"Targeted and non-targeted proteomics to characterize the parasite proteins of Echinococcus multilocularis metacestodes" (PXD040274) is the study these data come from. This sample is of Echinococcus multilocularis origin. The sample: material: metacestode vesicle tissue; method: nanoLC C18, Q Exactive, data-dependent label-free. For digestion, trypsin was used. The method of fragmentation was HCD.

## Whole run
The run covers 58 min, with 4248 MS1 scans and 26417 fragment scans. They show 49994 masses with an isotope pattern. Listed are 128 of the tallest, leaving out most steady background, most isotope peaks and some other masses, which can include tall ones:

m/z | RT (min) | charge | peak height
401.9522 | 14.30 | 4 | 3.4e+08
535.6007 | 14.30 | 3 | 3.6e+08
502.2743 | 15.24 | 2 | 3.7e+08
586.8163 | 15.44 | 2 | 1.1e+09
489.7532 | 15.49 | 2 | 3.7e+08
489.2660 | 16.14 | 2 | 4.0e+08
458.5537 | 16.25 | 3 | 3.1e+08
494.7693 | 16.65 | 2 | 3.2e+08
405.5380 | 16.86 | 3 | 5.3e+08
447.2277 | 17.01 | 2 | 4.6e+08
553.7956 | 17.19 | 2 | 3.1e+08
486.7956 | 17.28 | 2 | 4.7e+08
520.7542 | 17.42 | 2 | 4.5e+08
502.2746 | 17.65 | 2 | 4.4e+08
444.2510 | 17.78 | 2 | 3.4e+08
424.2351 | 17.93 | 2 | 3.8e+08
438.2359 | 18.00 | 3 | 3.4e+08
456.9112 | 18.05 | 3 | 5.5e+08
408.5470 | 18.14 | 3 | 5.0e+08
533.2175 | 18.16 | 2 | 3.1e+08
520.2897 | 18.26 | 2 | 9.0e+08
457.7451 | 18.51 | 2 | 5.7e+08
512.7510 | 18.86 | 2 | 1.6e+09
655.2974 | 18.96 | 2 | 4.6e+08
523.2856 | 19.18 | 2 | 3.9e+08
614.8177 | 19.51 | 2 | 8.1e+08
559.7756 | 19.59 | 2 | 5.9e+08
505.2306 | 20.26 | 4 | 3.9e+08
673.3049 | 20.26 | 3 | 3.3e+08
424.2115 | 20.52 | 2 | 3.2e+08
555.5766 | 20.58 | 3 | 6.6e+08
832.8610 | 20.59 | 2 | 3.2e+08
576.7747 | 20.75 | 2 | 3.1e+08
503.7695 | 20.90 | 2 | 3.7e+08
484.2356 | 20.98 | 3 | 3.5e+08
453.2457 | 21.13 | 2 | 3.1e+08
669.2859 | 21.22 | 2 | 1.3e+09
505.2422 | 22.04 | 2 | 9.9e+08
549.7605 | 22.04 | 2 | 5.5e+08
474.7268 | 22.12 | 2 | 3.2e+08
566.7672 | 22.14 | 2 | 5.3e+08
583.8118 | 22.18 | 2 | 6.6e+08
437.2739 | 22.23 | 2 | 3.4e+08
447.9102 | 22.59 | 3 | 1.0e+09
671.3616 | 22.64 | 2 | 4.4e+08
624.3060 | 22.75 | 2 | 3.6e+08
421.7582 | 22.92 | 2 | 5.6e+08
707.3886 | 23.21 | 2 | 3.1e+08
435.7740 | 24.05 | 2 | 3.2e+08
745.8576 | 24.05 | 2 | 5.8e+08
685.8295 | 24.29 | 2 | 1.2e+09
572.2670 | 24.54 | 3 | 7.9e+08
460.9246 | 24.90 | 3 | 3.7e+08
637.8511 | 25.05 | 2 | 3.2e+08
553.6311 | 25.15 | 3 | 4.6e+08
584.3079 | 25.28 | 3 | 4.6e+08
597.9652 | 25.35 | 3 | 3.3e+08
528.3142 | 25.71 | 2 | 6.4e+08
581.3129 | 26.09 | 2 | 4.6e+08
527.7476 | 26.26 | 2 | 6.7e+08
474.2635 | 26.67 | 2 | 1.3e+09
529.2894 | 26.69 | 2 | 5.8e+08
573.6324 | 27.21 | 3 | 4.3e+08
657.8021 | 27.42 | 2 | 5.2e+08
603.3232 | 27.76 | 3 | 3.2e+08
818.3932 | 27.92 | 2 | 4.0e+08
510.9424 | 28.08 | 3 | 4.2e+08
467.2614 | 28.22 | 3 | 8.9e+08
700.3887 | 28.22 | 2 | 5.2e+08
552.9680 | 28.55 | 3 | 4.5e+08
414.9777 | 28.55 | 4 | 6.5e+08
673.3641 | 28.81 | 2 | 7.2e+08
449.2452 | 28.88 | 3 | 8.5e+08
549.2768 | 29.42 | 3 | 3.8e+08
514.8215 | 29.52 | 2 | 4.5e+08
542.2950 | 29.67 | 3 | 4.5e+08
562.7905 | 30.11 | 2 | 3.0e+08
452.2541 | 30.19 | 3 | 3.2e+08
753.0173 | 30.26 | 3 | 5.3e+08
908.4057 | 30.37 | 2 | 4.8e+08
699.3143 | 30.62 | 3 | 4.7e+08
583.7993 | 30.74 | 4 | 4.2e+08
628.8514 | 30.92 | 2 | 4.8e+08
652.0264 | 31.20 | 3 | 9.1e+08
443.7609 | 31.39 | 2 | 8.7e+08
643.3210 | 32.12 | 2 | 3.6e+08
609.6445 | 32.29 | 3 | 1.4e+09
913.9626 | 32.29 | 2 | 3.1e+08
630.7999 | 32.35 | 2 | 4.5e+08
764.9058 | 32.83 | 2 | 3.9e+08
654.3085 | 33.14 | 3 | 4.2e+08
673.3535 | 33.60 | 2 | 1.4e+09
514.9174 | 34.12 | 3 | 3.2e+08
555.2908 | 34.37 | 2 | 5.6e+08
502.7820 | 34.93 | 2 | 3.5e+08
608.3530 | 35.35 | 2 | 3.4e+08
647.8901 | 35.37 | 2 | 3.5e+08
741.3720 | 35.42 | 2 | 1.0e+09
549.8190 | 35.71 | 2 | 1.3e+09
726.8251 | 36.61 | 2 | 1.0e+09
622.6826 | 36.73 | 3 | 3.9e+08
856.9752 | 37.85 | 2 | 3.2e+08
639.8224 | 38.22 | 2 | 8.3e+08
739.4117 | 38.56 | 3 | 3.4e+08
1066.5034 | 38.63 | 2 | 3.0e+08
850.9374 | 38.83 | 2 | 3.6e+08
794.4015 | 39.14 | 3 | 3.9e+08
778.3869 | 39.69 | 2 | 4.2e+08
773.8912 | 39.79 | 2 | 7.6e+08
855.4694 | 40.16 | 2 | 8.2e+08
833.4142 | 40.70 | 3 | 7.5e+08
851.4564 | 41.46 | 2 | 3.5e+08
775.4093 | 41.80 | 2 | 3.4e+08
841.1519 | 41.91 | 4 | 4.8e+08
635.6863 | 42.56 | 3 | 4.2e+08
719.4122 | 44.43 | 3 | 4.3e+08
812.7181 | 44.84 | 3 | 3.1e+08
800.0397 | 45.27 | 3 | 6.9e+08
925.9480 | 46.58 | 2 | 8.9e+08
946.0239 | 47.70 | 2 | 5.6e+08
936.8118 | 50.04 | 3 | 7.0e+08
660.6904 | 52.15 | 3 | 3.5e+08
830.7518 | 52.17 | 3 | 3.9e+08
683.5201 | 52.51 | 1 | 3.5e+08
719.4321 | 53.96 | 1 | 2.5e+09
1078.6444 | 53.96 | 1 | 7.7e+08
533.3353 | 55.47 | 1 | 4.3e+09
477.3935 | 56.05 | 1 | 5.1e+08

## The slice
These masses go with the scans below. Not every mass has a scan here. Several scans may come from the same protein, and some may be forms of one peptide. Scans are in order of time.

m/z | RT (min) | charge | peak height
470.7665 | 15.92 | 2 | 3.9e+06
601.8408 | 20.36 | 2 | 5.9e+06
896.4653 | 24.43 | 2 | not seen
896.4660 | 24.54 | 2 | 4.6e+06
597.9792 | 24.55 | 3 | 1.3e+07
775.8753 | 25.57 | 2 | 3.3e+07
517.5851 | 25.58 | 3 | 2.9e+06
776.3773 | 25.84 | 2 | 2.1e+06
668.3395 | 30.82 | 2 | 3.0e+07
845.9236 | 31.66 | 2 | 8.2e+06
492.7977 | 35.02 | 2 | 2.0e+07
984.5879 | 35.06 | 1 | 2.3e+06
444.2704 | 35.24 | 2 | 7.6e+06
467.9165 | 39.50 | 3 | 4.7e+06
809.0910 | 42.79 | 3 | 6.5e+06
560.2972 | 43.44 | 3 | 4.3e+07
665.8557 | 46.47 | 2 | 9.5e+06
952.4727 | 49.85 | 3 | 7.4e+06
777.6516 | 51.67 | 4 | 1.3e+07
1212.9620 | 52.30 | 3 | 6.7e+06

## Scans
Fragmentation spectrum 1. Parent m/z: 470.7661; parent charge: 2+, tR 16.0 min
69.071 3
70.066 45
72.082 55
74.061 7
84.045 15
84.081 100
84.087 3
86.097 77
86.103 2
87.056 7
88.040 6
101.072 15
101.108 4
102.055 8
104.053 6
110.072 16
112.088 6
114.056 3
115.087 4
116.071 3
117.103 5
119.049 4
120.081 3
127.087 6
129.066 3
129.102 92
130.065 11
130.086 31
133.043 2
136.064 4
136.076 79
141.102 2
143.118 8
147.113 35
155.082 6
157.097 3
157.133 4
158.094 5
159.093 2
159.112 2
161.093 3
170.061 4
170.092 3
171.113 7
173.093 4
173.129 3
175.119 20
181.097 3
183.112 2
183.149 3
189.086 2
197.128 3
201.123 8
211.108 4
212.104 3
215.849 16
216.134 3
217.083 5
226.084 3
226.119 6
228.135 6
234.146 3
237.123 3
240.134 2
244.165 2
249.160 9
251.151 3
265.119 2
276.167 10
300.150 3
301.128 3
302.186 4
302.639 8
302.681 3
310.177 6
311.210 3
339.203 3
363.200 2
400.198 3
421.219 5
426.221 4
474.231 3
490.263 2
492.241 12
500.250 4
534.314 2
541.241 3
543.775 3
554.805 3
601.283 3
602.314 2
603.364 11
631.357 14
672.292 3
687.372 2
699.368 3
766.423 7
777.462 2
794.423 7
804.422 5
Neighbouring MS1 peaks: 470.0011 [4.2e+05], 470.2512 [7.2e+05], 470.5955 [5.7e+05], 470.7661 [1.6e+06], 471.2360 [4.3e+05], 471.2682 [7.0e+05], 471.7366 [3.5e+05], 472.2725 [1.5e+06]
Peak assignments: 70.066: imm P; 74.061: imm T; 84.081: imm K-NH3; 86.097: imm L/I; 101.108: imm K; 112.088: imm R-NH3; 129.102: y1-H2O; 130.086: y1-NH3; 136.076: imm Y; 147.113: y1; 237.123: a2; 265.119: b2; 310.177: y2; 421.219: b3; 603.364: a5; 631.357: b5; 766.423: a6; 777.462: y6; 794.423: b6
Best candidate: YTRPIYK (confidence 98%)

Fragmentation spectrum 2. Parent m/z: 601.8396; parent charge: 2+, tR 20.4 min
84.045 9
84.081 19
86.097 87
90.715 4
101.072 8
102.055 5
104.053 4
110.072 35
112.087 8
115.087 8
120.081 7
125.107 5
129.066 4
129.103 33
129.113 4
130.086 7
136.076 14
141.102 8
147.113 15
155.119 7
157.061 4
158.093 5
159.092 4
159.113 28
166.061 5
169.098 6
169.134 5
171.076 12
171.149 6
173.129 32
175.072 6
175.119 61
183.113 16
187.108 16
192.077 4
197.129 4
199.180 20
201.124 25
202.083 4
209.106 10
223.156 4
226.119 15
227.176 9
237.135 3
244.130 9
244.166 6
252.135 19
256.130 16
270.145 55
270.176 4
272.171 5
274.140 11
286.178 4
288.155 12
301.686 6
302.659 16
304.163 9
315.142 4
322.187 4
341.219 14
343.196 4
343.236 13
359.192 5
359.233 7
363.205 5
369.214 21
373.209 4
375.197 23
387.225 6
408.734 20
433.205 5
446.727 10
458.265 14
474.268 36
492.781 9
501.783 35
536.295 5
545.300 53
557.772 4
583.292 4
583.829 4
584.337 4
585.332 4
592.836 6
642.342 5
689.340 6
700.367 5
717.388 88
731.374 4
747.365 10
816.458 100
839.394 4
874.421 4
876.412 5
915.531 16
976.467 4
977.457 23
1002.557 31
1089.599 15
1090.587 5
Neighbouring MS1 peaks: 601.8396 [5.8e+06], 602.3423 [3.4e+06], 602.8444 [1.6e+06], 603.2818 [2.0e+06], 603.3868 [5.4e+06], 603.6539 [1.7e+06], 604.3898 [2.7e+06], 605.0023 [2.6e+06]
Peak assignments: 84.045: imm E-H2O; 84.081: imm K-NH3; 86.097: imm L/I; 102.055: imm E; 112.087: imm R-NH3; 129.113: imm R; 157.061: internal SS-H2O; 158.093: y1-NH3; 159.113: internal SV-CO; 169.098: internal SV-H2O; 173.129: a2; 175.072: internal SS; 175.119: y1; 183.113: b2-H2O; 187.108: internal SV; 201.124: b2; 244.130: internal DK; 256.130: internal SSV-H2O; 270.145: b3-H2O; 274.140: internal SSV; 286.178: internal SVV; 288.155: b3; 301.686: y5++; 304.163: y2; 343.196: internal VDK; 369.214: b4-H2O; 373.209: internal SSVV; 375.197: y3; 387.225: b4; 408.734: y7++; 458.265: y8++; 474.268: y4; 492.781: y9-H2O++; 501.783: y9++; 536.295: y10-H2O++; 545.300: y10++; 585.332: y5-NH3; 592.836: parent-H2O++; 700.367: y6-NH3; 717.388: y6; 816.458: y7; 915.531: y8; 1002.557: y9; 1089.599: y10
Best candidate: LSSVVDKVAER (confidence 99%)

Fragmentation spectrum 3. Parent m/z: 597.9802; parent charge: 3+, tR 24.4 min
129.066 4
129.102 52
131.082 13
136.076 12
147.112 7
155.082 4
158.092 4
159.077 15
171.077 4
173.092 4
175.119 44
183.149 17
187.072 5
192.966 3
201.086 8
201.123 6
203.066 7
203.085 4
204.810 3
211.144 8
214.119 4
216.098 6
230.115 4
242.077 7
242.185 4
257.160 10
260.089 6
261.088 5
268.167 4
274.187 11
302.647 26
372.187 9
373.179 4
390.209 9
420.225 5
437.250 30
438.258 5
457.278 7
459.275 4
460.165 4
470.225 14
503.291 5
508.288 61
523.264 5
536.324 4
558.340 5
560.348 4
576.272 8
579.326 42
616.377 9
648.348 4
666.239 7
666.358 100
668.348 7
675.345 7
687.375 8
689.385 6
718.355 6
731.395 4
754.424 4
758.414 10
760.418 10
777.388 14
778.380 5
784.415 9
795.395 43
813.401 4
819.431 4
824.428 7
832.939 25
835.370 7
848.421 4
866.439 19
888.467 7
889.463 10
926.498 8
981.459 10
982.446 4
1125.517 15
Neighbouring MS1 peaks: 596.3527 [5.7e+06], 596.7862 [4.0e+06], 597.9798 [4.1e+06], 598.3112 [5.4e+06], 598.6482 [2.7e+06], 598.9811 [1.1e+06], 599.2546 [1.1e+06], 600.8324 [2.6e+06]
Peak assignments: 131.082: internal SA-CO; 136.076: imm Y; 158.092: y1-NH3; 159.077: internal SA; 173.092: internal AE-CO; 175.119: y1; 183.149: internal PL-CO; 187.072: internal DA; 201.086: internal AE; 203.066: internal SD; 211.144: internal PL; 216.098: internal NT; 230.115: internal SAA; 242.077: internal GSD-H2O; 242.185: b2; 257.160: y2-NH3; 260.089: internal GSD; 268.167: internal PLG; 274.187: y2; 420.225: y3-NH3; 437.250: y3; 457.278: b4; 470.225: internal PLGSD; 508.288: y4; 536.324: b5-H2O; 579.326: y5; 648.348: y6-H2O; 666.358: y6; 777.388: y7-H2O; 778.380: y7-NH3; 795.395: y7; 848.421: y8-H2O; 866.439: y8; 926.498: b9; 981.459: y9; 1125.517: y11
Best candidate: IKNTPLGSDAESAAYVR (confidence 98%)
Looks chimeric with: GGVFC(cam)VADSGAR (2+, m/z 598.28): 214.119: b3; 390.209: y4; 576.272: y6; 675.345: y7; 835.370: y8; 982.446: y9

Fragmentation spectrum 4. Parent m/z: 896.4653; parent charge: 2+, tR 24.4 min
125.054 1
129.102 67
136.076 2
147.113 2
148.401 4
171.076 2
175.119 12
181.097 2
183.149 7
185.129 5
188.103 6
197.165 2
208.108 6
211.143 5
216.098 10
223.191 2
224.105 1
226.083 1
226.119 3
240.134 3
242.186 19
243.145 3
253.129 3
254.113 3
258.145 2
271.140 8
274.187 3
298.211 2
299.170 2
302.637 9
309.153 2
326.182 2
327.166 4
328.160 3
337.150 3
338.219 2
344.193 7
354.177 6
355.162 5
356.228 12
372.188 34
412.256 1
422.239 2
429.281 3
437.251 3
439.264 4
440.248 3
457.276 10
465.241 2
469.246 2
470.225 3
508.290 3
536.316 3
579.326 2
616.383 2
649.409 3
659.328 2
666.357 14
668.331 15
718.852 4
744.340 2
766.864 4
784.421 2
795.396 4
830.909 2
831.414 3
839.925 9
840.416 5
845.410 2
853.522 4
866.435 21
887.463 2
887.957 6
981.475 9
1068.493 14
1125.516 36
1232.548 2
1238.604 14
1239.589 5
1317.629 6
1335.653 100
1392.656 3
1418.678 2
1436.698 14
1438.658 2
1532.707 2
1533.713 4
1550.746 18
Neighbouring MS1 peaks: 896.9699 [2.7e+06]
Same neutral mass as scan 3, in a different charge state and at about the same time. Recurring here: that scan's y3, y4, y5, y6, y7, y8, y9 and y11.
Peak assignments: 136.076: imm Y; 175.119: y1; 183.149: internal PL-CO; 188.103: internal NT-CO; 211.143: internal PL; 216.098: internal NT; 240.134: internal LGS-H2O; 242.186: b2; 243.145: internal KN; 258.145: internal LGS; 274.187: y2; 326.182: internal KNT-H2O; 338.219: b3-H2O; 344.193: internal KNT; 356.228: b3; 429.281: a4; 437.251: y3; 439.264: b4-H2O; 440.248: b4-NH3; 457.276: b4; 470.225: internal PLGSD; 508.290: y4; 536.316: b5-H2O; 579.326: y5; 649.409: b6-H2O; 659.328: y13-H2O++; 666.357: y6; 668.331: y13++; 718.852: y14++; 766.864: y15-H2O++; 795.396: y7; 830.909: y16-H2O++; 831.414: y16-NH3++; 839.925: y16++; 866.435: y8; 887.463: parent-H2O++; 887.957: parent-NH3++; 981.475: y9; 1068.493: y10; 1125.516: y11; 1238.604: y12; 1317.629: y13-H2O; 1335.653: y13; 1418.678: y14-H2O; 1436.698: y14; 1533.713: y15-NH3; 1550.746: y15
Best candidate: IKNTPLGSDAESAAYVR (confidence 99%)

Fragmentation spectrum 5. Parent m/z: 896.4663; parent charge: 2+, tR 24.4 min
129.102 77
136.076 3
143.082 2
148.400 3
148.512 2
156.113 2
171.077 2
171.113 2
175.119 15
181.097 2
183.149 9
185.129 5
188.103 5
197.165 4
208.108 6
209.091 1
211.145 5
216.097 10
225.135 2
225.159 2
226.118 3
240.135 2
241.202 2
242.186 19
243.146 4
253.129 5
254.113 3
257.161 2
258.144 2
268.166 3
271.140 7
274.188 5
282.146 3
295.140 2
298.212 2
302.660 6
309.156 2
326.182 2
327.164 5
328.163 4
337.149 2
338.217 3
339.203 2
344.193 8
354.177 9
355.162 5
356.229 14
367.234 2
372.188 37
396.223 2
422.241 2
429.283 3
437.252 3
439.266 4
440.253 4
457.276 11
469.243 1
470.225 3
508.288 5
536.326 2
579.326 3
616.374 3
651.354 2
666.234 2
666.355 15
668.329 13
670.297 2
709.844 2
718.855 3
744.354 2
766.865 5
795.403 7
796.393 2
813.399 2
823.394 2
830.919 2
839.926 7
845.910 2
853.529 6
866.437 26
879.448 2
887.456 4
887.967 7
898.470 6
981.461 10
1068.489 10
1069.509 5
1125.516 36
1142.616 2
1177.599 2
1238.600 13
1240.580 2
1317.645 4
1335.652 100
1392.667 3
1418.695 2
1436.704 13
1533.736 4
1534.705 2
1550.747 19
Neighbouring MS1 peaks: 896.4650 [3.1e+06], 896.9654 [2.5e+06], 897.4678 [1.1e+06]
The same neutral mass as scan 3, at another charge and at about the same time. The peaks in common include that scan's y3, y4, y5, y6, y7, y8, y9 and y11.
Peak assignments: 136.076: imm Y; 143.082: internal AA; 171.113: internal LG; 175.119: y1; 183.149: internal PL-CO; 188.103: internal NT-CO; 211.145: internal PL; 216.097: internal NT; 225.159: b2-NH3; 240.135: internal LGS-H2O; 242.186: b2; 243.146: internal KN; 257.161: y2-NH3; 258.144: internal LGS; 268.166: internal PLG; 274.188: y2; 326.182: internal KNT-H2O; 338.217: b3-H2O; 339.203: b3-NH3; 344.193: internal KNT; 356.229: b3; 429.283: a4; 437.252: y3; 439.266: b4-H2O; 440.253: b4-NH3; 457.276: b4; 470.225: internal PLGSD; 508.288: y4; 536.326: b5-H2O; 579.326: y5; 666.355: y6; 668.329: y13++; 709.844: y14-H2O++; 718.855: y14++; 766.865: y15-H2O++; 795.403: y7; 830.919: y16-H2O++; 839.926: y16++; 866.437: y8; 887.456: parent-H2O++; 981.461: y9; 1068.489: y10; 1125.516: y11; 1238.600: y12; 1317.645: y13-H2O; 1335.652: y13; 1418.695: y14-H2O; 1436.704: y14; 1550.747: y15
Best candidate: IKNTPLGSDAESAAYVR (confidence 99%)

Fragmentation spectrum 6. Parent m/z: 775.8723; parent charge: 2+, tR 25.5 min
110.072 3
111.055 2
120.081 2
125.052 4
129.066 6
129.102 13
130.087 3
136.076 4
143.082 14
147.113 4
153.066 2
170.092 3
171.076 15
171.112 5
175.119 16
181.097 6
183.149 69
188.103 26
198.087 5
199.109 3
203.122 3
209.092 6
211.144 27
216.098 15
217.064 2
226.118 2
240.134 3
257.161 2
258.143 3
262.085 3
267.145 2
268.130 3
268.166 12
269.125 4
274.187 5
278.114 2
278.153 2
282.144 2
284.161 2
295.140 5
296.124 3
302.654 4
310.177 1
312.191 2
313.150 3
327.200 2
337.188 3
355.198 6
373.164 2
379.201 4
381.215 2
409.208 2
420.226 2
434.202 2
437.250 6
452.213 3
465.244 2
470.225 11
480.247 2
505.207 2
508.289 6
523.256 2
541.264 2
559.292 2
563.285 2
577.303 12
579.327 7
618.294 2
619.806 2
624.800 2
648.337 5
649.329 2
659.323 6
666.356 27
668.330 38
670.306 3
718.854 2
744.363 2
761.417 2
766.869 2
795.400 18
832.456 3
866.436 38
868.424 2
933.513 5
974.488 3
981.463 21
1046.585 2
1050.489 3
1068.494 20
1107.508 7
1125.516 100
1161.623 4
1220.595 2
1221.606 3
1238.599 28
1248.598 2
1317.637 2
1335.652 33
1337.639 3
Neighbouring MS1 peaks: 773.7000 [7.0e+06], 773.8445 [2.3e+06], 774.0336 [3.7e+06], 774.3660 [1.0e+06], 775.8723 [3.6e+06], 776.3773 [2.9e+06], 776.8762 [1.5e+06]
Relative to scan 4, this peptide measures about 241.19 Da lighter. Shared peaks include that scan's y8, y9, y10, y11, y12, y13, y13++ and y14++.
Peak assignments: 136.076: imm Y; 143.082: internal AA; 171.112: internal LG; 175.119: y1; 181.097: internal TP-H2O; 183.149: internal PL-CO; 188.103: a2; 198.087: b2-H2O; 199.109: internal TP; 211.144: internal PL; 216.098: b2; 240.134: internal LGS-H2O; 257.161: y2-NH3; 258.143: internal LGS; 268.166: internal PLG; 274.187: y2; 295.140: b3-H2O; 296.124: b3-NH3; 312.191: internal TPL; 313.150: b3; 355.198: internal PLGS; 409.208: b4-NH3; 420.226: y3-NH3; 437.250: y3; 465.244: b5-H2O; 470.225: internal PLGSD; 508.289: y4; 541.264: internal PLGSDA; 579.327: y5; 619.806: y12++; 649.329: y6-NH3; 659.323: y13-H2O++; 666.356: y6; 668.330: y13++; 718.854: y14++; 766.869: parent-H2O++; 795.400: y7; 866.436: y8; 981.463: y9; 1050.489: y10-H2O; 1068.494: y10; 1107.508: y11-H2O; 1125.516: y11; 1220.595: y12-H2O; 1221.606: y12-H2O M+1; 1238.599: y12; 1317.637: y13-H2O; 1335.652: y13
Best candidate: NTPLGSDAESAAYVR (confidence 99%)

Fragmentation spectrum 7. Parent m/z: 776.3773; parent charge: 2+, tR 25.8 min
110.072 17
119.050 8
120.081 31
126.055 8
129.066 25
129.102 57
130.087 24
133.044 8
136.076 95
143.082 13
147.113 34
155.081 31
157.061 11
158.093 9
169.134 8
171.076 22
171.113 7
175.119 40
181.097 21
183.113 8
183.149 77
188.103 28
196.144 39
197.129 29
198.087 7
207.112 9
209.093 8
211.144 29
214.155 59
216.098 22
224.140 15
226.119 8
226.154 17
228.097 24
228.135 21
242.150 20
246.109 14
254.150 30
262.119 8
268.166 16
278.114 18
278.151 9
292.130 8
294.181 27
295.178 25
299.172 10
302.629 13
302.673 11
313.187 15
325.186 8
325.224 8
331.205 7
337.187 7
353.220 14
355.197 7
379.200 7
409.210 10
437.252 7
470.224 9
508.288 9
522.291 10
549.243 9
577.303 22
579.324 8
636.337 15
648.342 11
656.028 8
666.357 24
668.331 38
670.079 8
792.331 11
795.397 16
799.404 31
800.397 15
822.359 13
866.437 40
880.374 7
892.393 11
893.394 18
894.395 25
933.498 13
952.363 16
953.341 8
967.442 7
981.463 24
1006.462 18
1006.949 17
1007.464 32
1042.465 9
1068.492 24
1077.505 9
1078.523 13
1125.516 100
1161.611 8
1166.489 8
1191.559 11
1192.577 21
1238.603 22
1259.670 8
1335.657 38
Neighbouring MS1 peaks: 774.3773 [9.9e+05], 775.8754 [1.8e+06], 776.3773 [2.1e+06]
Peak assignments: 136.076: imm Y; 158.093: y1-NH3; 175.119: y1; 188.103: a2; 198.087: b2-H2O; 216.098: b2; 268.166: internal PLG; 355.197: internal PLGS; 409.210: b4-NH3; 437.252: y3; 470.224: internal PLGSD; 508.288: y4; 579.324: y5; 648.342: y6-H2O; 666.357: y6; 668.331: y13++; 795.397: y7; 866.437: y8; 981.463: y9; 1068.492: y10; 1125.516: y11; 1238.603: y12; 1335.657: y13
Best candidate: NTPLGSDAESAAYVR with an M+1 precursor (confidence 99%)

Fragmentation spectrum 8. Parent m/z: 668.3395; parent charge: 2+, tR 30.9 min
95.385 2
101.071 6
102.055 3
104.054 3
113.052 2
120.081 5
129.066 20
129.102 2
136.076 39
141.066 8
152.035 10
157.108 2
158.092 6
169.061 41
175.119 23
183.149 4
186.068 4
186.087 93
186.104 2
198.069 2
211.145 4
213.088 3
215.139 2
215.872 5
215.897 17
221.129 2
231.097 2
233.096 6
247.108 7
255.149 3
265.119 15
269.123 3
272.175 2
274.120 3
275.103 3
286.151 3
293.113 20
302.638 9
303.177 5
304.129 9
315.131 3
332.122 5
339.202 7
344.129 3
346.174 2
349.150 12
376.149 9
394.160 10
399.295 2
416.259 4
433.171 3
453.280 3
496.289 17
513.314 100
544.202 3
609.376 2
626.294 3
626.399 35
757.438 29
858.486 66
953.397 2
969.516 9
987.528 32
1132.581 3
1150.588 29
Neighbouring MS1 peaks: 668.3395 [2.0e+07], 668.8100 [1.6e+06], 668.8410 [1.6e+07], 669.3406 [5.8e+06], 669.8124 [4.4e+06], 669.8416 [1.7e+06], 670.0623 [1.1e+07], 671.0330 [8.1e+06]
Peak assignments: 101.071: imm Q; 102.055: imm E; 104.054: imm M; 136.076: imm Y; 157.108: y1-H2O; 158.092: a2; 169.061: b2-NH3; 175.119: y1; 183.149: internal LP-CO; 186.087: b2; 211.145: internal LP; 213.088: internal ET-H2O; 231.097: internal ET; 233.096: internal TM; 265.119: internal YE-CO; 275.103: internal YE-H2O; 286.151: y2-NH3; 293.113: internal YE; 303.177: y2; 332.122: b3-NH3; 339.202: internal PLQ; 349.150: b3; 376.149: internal YET-H2O; 394.160: internal YET; 416.259: y3; 496.289: y4-NH3; 513.314: y4; 609.376: y5-NH3; 626.399: y5; 757.438: y6; 858.486: y7; 969.516: y8-H2O; 987.528: y8; 1132.581: y9-H2O; 1150.588: y9
Best candidate: GQYETMLPLQR (confidence 99%)

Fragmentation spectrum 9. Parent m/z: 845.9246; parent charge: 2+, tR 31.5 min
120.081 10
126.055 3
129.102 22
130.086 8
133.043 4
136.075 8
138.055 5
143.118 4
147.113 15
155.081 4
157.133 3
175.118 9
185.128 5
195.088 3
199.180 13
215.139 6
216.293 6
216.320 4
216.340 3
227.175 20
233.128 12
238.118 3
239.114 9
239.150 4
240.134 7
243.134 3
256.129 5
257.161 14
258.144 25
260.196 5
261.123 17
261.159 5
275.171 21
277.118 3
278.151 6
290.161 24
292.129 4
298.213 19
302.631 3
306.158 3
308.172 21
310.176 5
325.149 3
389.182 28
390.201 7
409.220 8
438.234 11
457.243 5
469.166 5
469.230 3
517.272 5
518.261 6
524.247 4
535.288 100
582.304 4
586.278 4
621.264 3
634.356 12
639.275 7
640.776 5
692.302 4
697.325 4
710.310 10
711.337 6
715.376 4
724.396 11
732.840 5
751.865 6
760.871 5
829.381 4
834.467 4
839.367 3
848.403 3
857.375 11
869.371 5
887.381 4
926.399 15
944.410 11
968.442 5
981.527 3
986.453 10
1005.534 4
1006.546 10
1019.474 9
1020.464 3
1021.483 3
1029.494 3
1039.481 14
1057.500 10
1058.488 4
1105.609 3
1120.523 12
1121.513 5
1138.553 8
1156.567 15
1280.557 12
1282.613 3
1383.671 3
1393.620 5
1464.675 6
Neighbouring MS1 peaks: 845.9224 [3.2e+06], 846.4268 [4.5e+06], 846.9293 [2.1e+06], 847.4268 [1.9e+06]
Peak assignments: 120.081: imm F; 129.102: y1-H2O; 130.086: y1-NH3; 136.075: imm Y; 143.118: a2; 147.113: y1; 233.128: internal PY-CO; 239.114: internal HT; 257.161: y2-H2O; 258.144: y2-NH3; 261.123: internal PY; 275.171: y2; 290.161: b3-H2O; 292.129: internal YQ; 308.172: b3; 389.182: internal PYQ; 409.220: b4; 438.234: y3; 469.166: internal HTDD; 518.261: y4-NH3; 524.247: b5; 535.288: y4; 621.264: b6-H2O; 634.356: y5; 639.275: b6; 692.302: b7-H2O; 710.310: b7; 751.865: y13-H2O++; 760.871: y13++; 829.381: a8; 834.467: y7; 839.367: b8-H2O; 857.375: b8; 926.399: b9-H2O; 944.410: b9; 1029.494: a10; 1039.481: b10-H2O; 1057.500: b10; 1138.553: b11-H2O; 1156.567: b11; 1383.671: y12
Best candidate: GIHTDDAFSIVPYQK (confidence 99%)
Looks chimeric with: ILALC(cam)TGNHELYMR (2+, m/z 845.92): 175.118: y1; 227.175: b2; 298.213: b3; 306.158: y2; 582.304: y4; 848.403: y6; 1019.474: y8; 1120.523: y9; 1280.557: y10; 1464.675: y12

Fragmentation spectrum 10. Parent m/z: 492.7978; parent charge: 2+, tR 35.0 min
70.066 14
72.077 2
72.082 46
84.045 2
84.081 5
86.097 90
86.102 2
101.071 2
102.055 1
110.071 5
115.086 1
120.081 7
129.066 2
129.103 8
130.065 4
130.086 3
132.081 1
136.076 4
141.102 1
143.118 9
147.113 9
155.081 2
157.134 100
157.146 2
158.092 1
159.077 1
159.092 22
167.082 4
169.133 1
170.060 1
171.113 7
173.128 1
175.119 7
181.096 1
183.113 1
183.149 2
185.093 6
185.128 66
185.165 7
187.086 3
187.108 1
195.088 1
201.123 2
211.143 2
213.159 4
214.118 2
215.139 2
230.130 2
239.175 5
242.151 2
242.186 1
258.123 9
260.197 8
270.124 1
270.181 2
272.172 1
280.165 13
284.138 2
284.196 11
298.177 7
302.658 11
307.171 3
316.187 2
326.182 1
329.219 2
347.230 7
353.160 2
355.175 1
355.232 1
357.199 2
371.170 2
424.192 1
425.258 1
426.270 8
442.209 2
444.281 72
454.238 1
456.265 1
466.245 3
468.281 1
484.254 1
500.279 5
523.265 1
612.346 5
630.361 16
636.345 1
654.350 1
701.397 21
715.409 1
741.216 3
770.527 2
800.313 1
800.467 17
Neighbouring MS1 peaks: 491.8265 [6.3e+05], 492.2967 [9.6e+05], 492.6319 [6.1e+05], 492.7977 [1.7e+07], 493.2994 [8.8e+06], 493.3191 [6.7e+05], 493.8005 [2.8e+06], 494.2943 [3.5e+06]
Peak assignments: 70.066: imm P; 72.082: imm V; 84.081: imm K-NH3; 86.097: imm L/I; 129.103: y1-H2O; 130.086: y1-NH3; 143.118: internal VA-CO; 147.113: y1; 157.134: a2; 159.092: imm W; 167.082: internal PS-H2O; 171.113: internal VA; 173.128: internal SI-CO; 183.113: internal SI-H2O; 185.093: internal PS; 185.128: b2; 185.165: internal LV-CO; 201.123: internal SI; 213.159: internal LV; 230.130: internal AW-CO; 242.186: y2-H2O; 258.123: internal AW; 260.197: y2; 280.165: internal PSI-H2O; 284.138: internal WP; 284.196: b3; 298.177: internal PSI; 307.171: y5-NH3++; 329.219: y3-H2O; 347.230: y3; 353.160: internal WPS-H2O; 355.175: internal AWP; 355.232: b4; 371.170: internal WPS; 426.270: y4-H2O; 442.209: internal AWPS; 444.281: y4; 484.254: internal WPSI; 612.346: y5-H2O; 630.361: y5; 701.397: y6; 800.467: y7
Best candidate: ALVAWPSIK (confidence 99%)

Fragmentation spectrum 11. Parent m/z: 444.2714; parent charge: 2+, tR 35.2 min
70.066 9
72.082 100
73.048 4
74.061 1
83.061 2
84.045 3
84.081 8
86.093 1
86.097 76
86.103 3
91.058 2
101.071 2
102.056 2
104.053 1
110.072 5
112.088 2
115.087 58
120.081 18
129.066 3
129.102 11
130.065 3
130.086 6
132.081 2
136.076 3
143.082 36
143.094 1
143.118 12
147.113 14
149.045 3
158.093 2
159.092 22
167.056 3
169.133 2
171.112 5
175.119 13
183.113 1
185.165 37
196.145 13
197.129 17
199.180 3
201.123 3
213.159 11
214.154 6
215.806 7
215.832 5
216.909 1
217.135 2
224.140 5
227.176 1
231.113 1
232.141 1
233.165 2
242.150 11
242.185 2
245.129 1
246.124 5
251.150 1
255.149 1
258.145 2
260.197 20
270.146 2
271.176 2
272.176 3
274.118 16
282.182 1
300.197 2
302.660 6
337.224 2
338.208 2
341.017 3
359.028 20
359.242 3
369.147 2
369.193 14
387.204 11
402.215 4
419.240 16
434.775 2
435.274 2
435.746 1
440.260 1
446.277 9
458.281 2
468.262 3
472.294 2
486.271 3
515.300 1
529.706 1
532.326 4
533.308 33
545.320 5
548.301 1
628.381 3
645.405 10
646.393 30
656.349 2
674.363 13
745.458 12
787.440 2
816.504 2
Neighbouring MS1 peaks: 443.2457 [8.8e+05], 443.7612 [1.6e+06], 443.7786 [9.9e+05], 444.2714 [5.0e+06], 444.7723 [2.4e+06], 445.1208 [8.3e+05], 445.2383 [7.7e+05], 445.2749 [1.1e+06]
Peak assignments: 72.082: imm V; 84.081: imm K-NH3; 86.097: imm L/I; 115.087: a2; 129.102: y1-H2O; 130.086: y1-NH3; 143.082: b2; 143.118: internal AV-CO; 147.113: y1; 159.092: imm W; 171.112: internal AV; 183.113: internal LS-H2O; 185.165: internal VL-CO; 201.123: internal LS; 213.159: internal VL; 214.154: a3; 224.140: b3-H2O; 242.150: b3; 242.185: y2-H2O; 246.124: internal SW-CO; 260.197: y2; 274.118: internal SW; 337.224: b4-H2O; 369.193: internal LSW-H2O; 387.204: internal LSW; 446.277: y3; 486.271: internal VLSW; 515.300: y4-H2O; 533.308: y4; 628.381: y5-H2O; 646.393: y5; 745.458: y6; 816.504: y7
Best candidate: AAVLSWLK (confidence 99%)

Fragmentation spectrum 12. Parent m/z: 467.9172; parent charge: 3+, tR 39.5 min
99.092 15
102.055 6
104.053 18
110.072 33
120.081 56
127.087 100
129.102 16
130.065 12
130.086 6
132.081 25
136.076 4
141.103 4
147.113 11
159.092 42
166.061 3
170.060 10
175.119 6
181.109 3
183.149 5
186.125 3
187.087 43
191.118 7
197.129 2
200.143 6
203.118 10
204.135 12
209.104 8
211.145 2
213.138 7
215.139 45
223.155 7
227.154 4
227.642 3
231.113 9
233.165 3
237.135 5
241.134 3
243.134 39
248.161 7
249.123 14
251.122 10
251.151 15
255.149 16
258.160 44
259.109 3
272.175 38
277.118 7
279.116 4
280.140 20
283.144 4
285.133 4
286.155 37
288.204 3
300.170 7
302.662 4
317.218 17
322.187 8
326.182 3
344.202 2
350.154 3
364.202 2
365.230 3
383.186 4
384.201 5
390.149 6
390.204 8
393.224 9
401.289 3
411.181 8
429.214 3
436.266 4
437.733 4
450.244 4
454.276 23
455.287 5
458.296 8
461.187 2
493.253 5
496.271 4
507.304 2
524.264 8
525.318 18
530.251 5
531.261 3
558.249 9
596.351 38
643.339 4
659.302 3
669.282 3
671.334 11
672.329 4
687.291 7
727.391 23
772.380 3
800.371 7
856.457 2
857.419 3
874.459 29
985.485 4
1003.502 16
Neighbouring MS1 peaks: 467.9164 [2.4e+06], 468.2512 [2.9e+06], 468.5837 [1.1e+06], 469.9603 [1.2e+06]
Peak assignments: 102.055: imm E; 104.053: imm M; 110.072: imm H; 120.081: imm F; 129.102: y1-H2O; 130.086: y1-NH3; 147.113: y1; 159.092: imm W; 186.125: y2-H2O; 204.135: y2; 227.642: y4++; 258.160: a2; 280.140: internal AAH; 286.155: b2; 317.218: y3; 322.187: internal AHL; 350.154: internal FMA; 364.202: y7++; 390.204: internal IEF; 393.224: internal AAHL; 411.181: internal MAAH; 429.214: internal WIE; 436.266: y4-H2O; 437.733: y8++; 454.276: y4; 493.253: y9-H2O++; 525.318: y5; 596.351: y6; 727.391: y7; 874.459: y8; 985.485: y9-H2O; 1003.502: y9
Best candidate: VWIEFMAAHLGK (confidence 99%)

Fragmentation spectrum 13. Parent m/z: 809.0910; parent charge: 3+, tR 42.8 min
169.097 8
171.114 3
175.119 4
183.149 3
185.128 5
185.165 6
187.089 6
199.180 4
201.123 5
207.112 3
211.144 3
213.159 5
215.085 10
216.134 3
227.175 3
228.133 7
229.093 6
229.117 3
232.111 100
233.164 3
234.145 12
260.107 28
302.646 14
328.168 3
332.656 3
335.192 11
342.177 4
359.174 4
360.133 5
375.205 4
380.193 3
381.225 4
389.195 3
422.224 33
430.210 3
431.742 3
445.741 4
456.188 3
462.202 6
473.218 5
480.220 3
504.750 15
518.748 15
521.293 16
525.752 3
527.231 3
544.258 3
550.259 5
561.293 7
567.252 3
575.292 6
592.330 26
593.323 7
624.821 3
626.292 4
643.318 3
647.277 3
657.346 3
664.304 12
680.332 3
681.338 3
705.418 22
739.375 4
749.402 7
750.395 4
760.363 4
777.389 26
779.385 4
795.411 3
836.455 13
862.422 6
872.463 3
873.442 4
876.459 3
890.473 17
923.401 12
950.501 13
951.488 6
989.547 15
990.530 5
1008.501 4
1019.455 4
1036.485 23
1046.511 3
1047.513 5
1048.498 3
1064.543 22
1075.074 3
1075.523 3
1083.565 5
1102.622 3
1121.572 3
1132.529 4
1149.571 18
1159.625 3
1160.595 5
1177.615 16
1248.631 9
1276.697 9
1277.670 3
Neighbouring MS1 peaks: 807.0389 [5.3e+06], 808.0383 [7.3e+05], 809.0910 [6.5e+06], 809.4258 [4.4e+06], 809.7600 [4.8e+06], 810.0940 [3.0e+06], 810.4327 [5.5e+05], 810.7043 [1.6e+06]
Peak assignments: 171.114: internal AV; 183.149: internal PL-CO; 185.128: internal LA; 185.165: internal LV-CO; 199.180: internal LL-CO; 201.123: internal LS; 211.144: internal PL; 213.159: internal LV; 216.134: y2-H2O; 227.175: internal LL; 228.133: internal NL; 229.093: internal NN; 232.111: a2; 234.145: y2; 260.107: b2; 335.192: y3; 342.177: internal LNN; 359.174: internal NML; 360.133: internal NNM; 422.224: y4; 430.210: internal NMLA; 462.202: b8++; 473.218: internal LNNM; 480.220: internal HDNL; 518.748: b9++; 521.293: y5; 550.259: internal PLSHD; 575.292: b10++; 592.330: y6; 624.821: b11++; 664.304: internal PLSHDN; 705.418: y7; 795.411: b14++; 836.455: y8; 923.401: b8; 950.501: y9; 1019.455: b9-NH3; 1036.485: b9; 1047.513: y10-NH3; 1064.543: y10; 1075.074: y20-NH3++; 1083.565: y20++; 1121.572: a10; 1132.529: b10-NH3; 1149.571: b10; 1159.625: y11-H2O; 1160.595: y11-NH3; 1177.615: y11; 1248.631: b11; 1276.697: y12
Best candidate: C(cam)VPLSHDNLLVLNNMLAVSTSK (confidence 99%)

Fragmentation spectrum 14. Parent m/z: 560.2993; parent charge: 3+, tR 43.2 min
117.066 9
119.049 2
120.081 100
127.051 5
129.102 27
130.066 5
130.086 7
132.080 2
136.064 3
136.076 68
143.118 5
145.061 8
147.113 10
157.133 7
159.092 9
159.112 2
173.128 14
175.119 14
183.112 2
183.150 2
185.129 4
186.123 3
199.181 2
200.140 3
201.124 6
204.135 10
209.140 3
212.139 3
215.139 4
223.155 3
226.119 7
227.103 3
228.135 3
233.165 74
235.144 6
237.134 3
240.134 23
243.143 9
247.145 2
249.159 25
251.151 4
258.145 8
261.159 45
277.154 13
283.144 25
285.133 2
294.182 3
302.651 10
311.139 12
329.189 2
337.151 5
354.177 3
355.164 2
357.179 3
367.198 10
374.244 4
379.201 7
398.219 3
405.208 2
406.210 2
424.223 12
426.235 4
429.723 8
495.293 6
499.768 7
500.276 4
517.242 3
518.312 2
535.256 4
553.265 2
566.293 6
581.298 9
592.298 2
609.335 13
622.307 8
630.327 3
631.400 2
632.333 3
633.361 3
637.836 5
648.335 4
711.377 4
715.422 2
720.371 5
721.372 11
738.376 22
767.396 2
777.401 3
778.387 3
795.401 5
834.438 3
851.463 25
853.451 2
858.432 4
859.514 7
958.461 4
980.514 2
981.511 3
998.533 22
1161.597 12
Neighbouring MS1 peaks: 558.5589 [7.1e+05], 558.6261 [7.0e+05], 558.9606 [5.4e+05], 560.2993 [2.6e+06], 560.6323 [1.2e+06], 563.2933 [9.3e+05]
Peak assignments: 117.066: a2; 120.081: imm F; 127.051: b2-H2O; 129.102: y1-H2O; 130.086: y1-NH3; 136.076: imm Y; 145.061: b2; 147.113: y1; 173.128: internal SL-CO; 183.112: internal SL-H2O; 186.123: y2-H2O; 201.124: internal SL; 204.135: y2; 233.165: internal LF-CO; 240.134: b3-H2O; 243.143: internal NK; 249.159: internal LY-CO; 258.145: b3; 261.159: internal LF; 277.154: internal LY; 283.144: internal YF-CO; 311.139: internal YF; 357.179: internal LEN; 367.198: y3; 374.244: internal LFL; 406.210: internal NKY; 424.223: internal FLY; 426.235: y7++; 495.293: y4; 499.768: y8++; 553.265: internal YFLE; 581.298: y9++; 609.335: y5; 637.836: y10++; 648.335: b11-NH3++; 711.377: y11++; 720.371: y6-H2O; 738.376: y6; 834.438: y7-NH3; 851.463: y7; 980.514: y8-H2O; 981.511: y8-NH3; 998.533: y8; 1161.597: y9
Best candidate: GSLFLYFLENKYGK (confidence 99%)

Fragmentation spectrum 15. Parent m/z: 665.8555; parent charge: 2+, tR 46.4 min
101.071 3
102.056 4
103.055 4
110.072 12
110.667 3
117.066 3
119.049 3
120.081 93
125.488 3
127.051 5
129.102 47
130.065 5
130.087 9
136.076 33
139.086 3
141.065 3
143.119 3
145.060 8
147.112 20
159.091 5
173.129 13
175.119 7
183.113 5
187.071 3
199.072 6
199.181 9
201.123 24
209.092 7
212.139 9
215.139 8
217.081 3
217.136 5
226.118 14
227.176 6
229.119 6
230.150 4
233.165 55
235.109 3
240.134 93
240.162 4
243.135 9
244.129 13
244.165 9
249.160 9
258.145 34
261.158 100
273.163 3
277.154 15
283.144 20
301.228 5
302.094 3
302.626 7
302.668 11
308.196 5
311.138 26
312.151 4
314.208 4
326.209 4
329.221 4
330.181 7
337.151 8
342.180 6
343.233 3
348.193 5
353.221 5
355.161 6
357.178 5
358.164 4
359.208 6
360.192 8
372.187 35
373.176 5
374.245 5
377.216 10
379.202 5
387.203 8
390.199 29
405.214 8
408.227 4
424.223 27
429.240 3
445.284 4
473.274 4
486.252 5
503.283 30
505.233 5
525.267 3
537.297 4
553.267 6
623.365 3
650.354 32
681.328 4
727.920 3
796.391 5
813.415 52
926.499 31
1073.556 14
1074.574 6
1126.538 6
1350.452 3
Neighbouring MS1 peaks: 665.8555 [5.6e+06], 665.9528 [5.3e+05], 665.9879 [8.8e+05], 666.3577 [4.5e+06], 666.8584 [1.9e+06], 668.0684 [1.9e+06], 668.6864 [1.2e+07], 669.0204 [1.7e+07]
Compared with scan 14, this peptide measures about 348.18 Da lighter. The peaks in common include that scan's b2, b3 and y1. Shifted by that mass: scan 14's y5 to 261.158 (y2 here), y6 to 390.199 (y3 here), y7 to 503.283 (y4 here), y8 to 650.354 (y5 here), y9 to 813.415 (y6 here).
Peak assignments: 102.056: imm E; 117.066: a2; 120.081: imm F; 127.051: b2-H2O; 129.102: y1-H2O; 130.087: y1-NH3; 136.076: imm Y; 145.060: b2; 147.112: y1; 173.129: internal SL-CO; 183.113: internal SL-H2O; 201.123: internal SL; 215.139: internal LE-CO; 230.150: a3; 240.134: b3-H2O; 243.135: internal LE; 244.129: y2-NH3; 249.160: internal LY-CO; 258.145: b3; 261.158: y2; 277.154: internal LY; 283.144: internal YF-CO; 311.138: internal YF; 330.181: internal SLF-H2O; 348.193: internal SLF; 357.178: internal LEN; 372.187: y3-H2O; 373.176: y3-NH3; 374.245: internal LFL; 377.216: a4; 387.203: b4-H2O; 390.199: y3; 405.214: b4; 424.223: internal FLY; 486.252: y4-NH3; 503.283: y4; 537.297: y8++; 553.267: internal YFLE; 650.354: y5; 796.391: y6-NH3; 813.415: y6; 926.499: y7; 1073.556: y8
Best candidate: GSLFLYFLENK (confidence 99%)

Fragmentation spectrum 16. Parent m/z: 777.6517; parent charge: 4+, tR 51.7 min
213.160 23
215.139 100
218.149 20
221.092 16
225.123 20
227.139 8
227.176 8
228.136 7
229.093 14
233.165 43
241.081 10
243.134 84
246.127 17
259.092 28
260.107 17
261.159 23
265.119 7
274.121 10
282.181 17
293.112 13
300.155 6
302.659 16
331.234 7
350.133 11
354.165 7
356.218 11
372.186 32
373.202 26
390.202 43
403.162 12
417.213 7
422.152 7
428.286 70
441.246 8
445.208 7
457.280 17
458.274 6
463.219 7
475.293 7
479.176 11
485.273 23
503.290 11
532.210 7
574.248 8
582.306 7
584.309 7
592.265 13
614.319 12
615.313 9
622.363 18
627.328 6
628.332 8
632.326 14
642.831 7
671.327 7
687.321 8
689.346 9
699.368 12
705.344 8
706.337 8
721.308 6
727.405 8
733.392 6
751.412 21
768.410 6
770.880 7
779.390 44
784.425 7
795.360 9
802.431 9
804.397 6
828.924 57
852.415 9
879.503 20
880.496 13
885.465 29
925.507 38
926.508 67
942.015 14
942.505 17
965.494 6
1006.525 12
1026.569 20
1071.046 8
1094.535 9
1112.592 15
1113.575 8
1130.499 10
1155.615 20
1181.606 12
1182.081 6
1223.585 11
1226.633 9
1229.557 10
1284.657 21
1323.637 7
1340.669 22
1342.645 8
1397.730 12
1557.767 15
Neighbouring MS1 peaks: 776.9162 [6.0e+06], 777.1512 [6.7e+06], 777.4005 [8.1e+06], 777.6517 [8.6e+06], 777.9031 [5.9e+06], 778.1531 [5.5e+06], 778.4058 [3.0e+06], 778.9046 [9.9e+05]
Peak assignments: 213.160: internal LV; 215.139: a2; 218.149: y2; 221.092: internal GY; 225.123: b2-H2O; 227.176: internal LL; 233.165: internal LF-CO; 241.081: internal EE-H2O; 243.134: b2; 246.127: internal C(cam)L-CO; 259.092: internal EE; 260.107: internal VC(cam); 261.159: internal LF; 265.119: internal YE-CO; 274.121: internal C(cam)L; 282.181: internal PLA; 293.112: internal YE; 300.155: internal ELG; 331.234: y3; 350.133: internal GYE; 356.218: internal IEL; 372.186: b3-H2O; 390.202: b3; 403.162: internal C(cam)LE; 422.152: internal YEE; 428.286: y4; 463.219: internal ELGY; 475.293: a4; 479.176: internal GYEE; 485.273: b4-H2O; 503.290: b4; 614.319: b5-H2O; 622.363: y6; 628.332: y16+++; 632.326: b5; 642.831: y11++; 699.368: y12++; 727.405: b6-H2O; 733.392: y7-H2O; 751.412: y7; 770.880: y13-NH3++; 779.390: y13++; 784.425: b7-H2O; 802.431: b7; 828.924: y14++; 879.503: y8; 885.465: y15++; 942.015: y16++; 965.494: b8; 1006.525: y17++; 1026.569: y9; 1071.046: y18++; 1094.535: b9; 1155.615: y10; 1223.585: b10; 1284.657: y11; 1397.730: y12; 1557.767: y13
Best candidate: ELFIELGYEELLVC(cam)LEEFKEGHPLAK with an M+2 precursor (confidence 99%)

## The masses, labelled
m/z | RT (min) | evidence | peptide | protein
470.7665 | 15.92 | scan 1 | YTRPIYK | Leukotriene A 4 hydrolase (A0A068YFE2)
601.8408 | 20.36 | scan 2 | LSSVVDKVAER | Leukotriene A 4 hydrolase (A0A068YFE2)
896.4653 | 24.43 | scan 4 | IKNTPLGSDAESAAYVR | Leukotriene A 4 hydrolase (A0A068YFE2)
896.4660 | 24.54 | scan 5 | IKNTPLGSDAESAAYVR | Leukotriene A 4 hydrolase (A0A068YFE2)
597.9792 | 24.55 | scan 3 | IKNTPLGSDAESAAYVR | Leukotriene A 4 hydrolase (A0A068YFE2)
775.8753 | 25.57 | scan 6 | NTPLGSDAESAAYVR | Leukotriene A 4 hydrolase (A0A068YFE2)
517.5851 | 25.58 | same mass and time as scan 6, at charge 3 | NTPLGSDAESAAYVR | Leukotriene A 4 hydrolase (A0A068YFE2)
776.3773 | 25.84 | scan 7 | NTPLGSDAESAAYVR with an M+1 precursor | Leukotriene A 4 hydrolase (A0A068YFE2)
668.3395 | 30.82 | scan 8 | GQYETMLPLQR | Leukotriene A 4 hydrolase (A0A068YFE2)
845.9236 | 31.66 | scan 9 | GIHTDDAFSIVPYQK | Leukotriene A 4 hydrolase (A0A068YFE2)
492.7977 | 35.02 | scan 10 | ALVAWPSIK | Leukotriene A 4 hydrolase (A0A068YFE2)
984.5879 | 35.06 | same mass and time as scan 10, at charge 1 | ALVAWPSIK | Leukotriene A 4 hydrolase (A0A068YFE2)
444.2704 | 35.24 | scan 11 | AAVLSWLK | Leukotriene A 4 hydrolase (A0A068YFE2)
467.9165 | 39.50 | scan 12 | VWIEFMAAHLGK | Leukotriene A 4 hydrolase (A0A068YFE2)
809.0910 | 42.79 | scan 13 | C(cam)VPLSHDNLLVLNNMLAVSTSK | Leukotriene A 4 hydrolase (A0A068YFE2)
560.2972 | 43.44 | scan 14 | GSLFLYFLENKYGK | Leukotriene A 4 hydrolase (A0A068YFE2)
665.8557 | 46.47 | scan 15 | GSLFLYFLENK | Leukotriene A 4 hydrolase (A0A068YFE2)
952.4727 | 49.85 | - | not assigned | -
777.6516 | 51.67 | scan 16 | ELFIELGYEELLVC(cam)LEEFKEGHPLAK with an M+2 precursor | Leukotriene A 4 hydrolase (A0A068YFE2)
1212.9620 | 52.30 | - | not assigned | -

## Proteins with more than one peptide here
- Scans 1, 2, 3, 4, 5, 6, 7, 8, 9, 10, 11, 12, 13, 14, 15 and 16: 13 peptides of Leukotriene A 4 hydrolase (EmuJ_000972400, A0A068YFE2). These scans cover residues 354-379, 386-422, 437-448, 476-514, 524-545 and 581-596 of its 626 residues.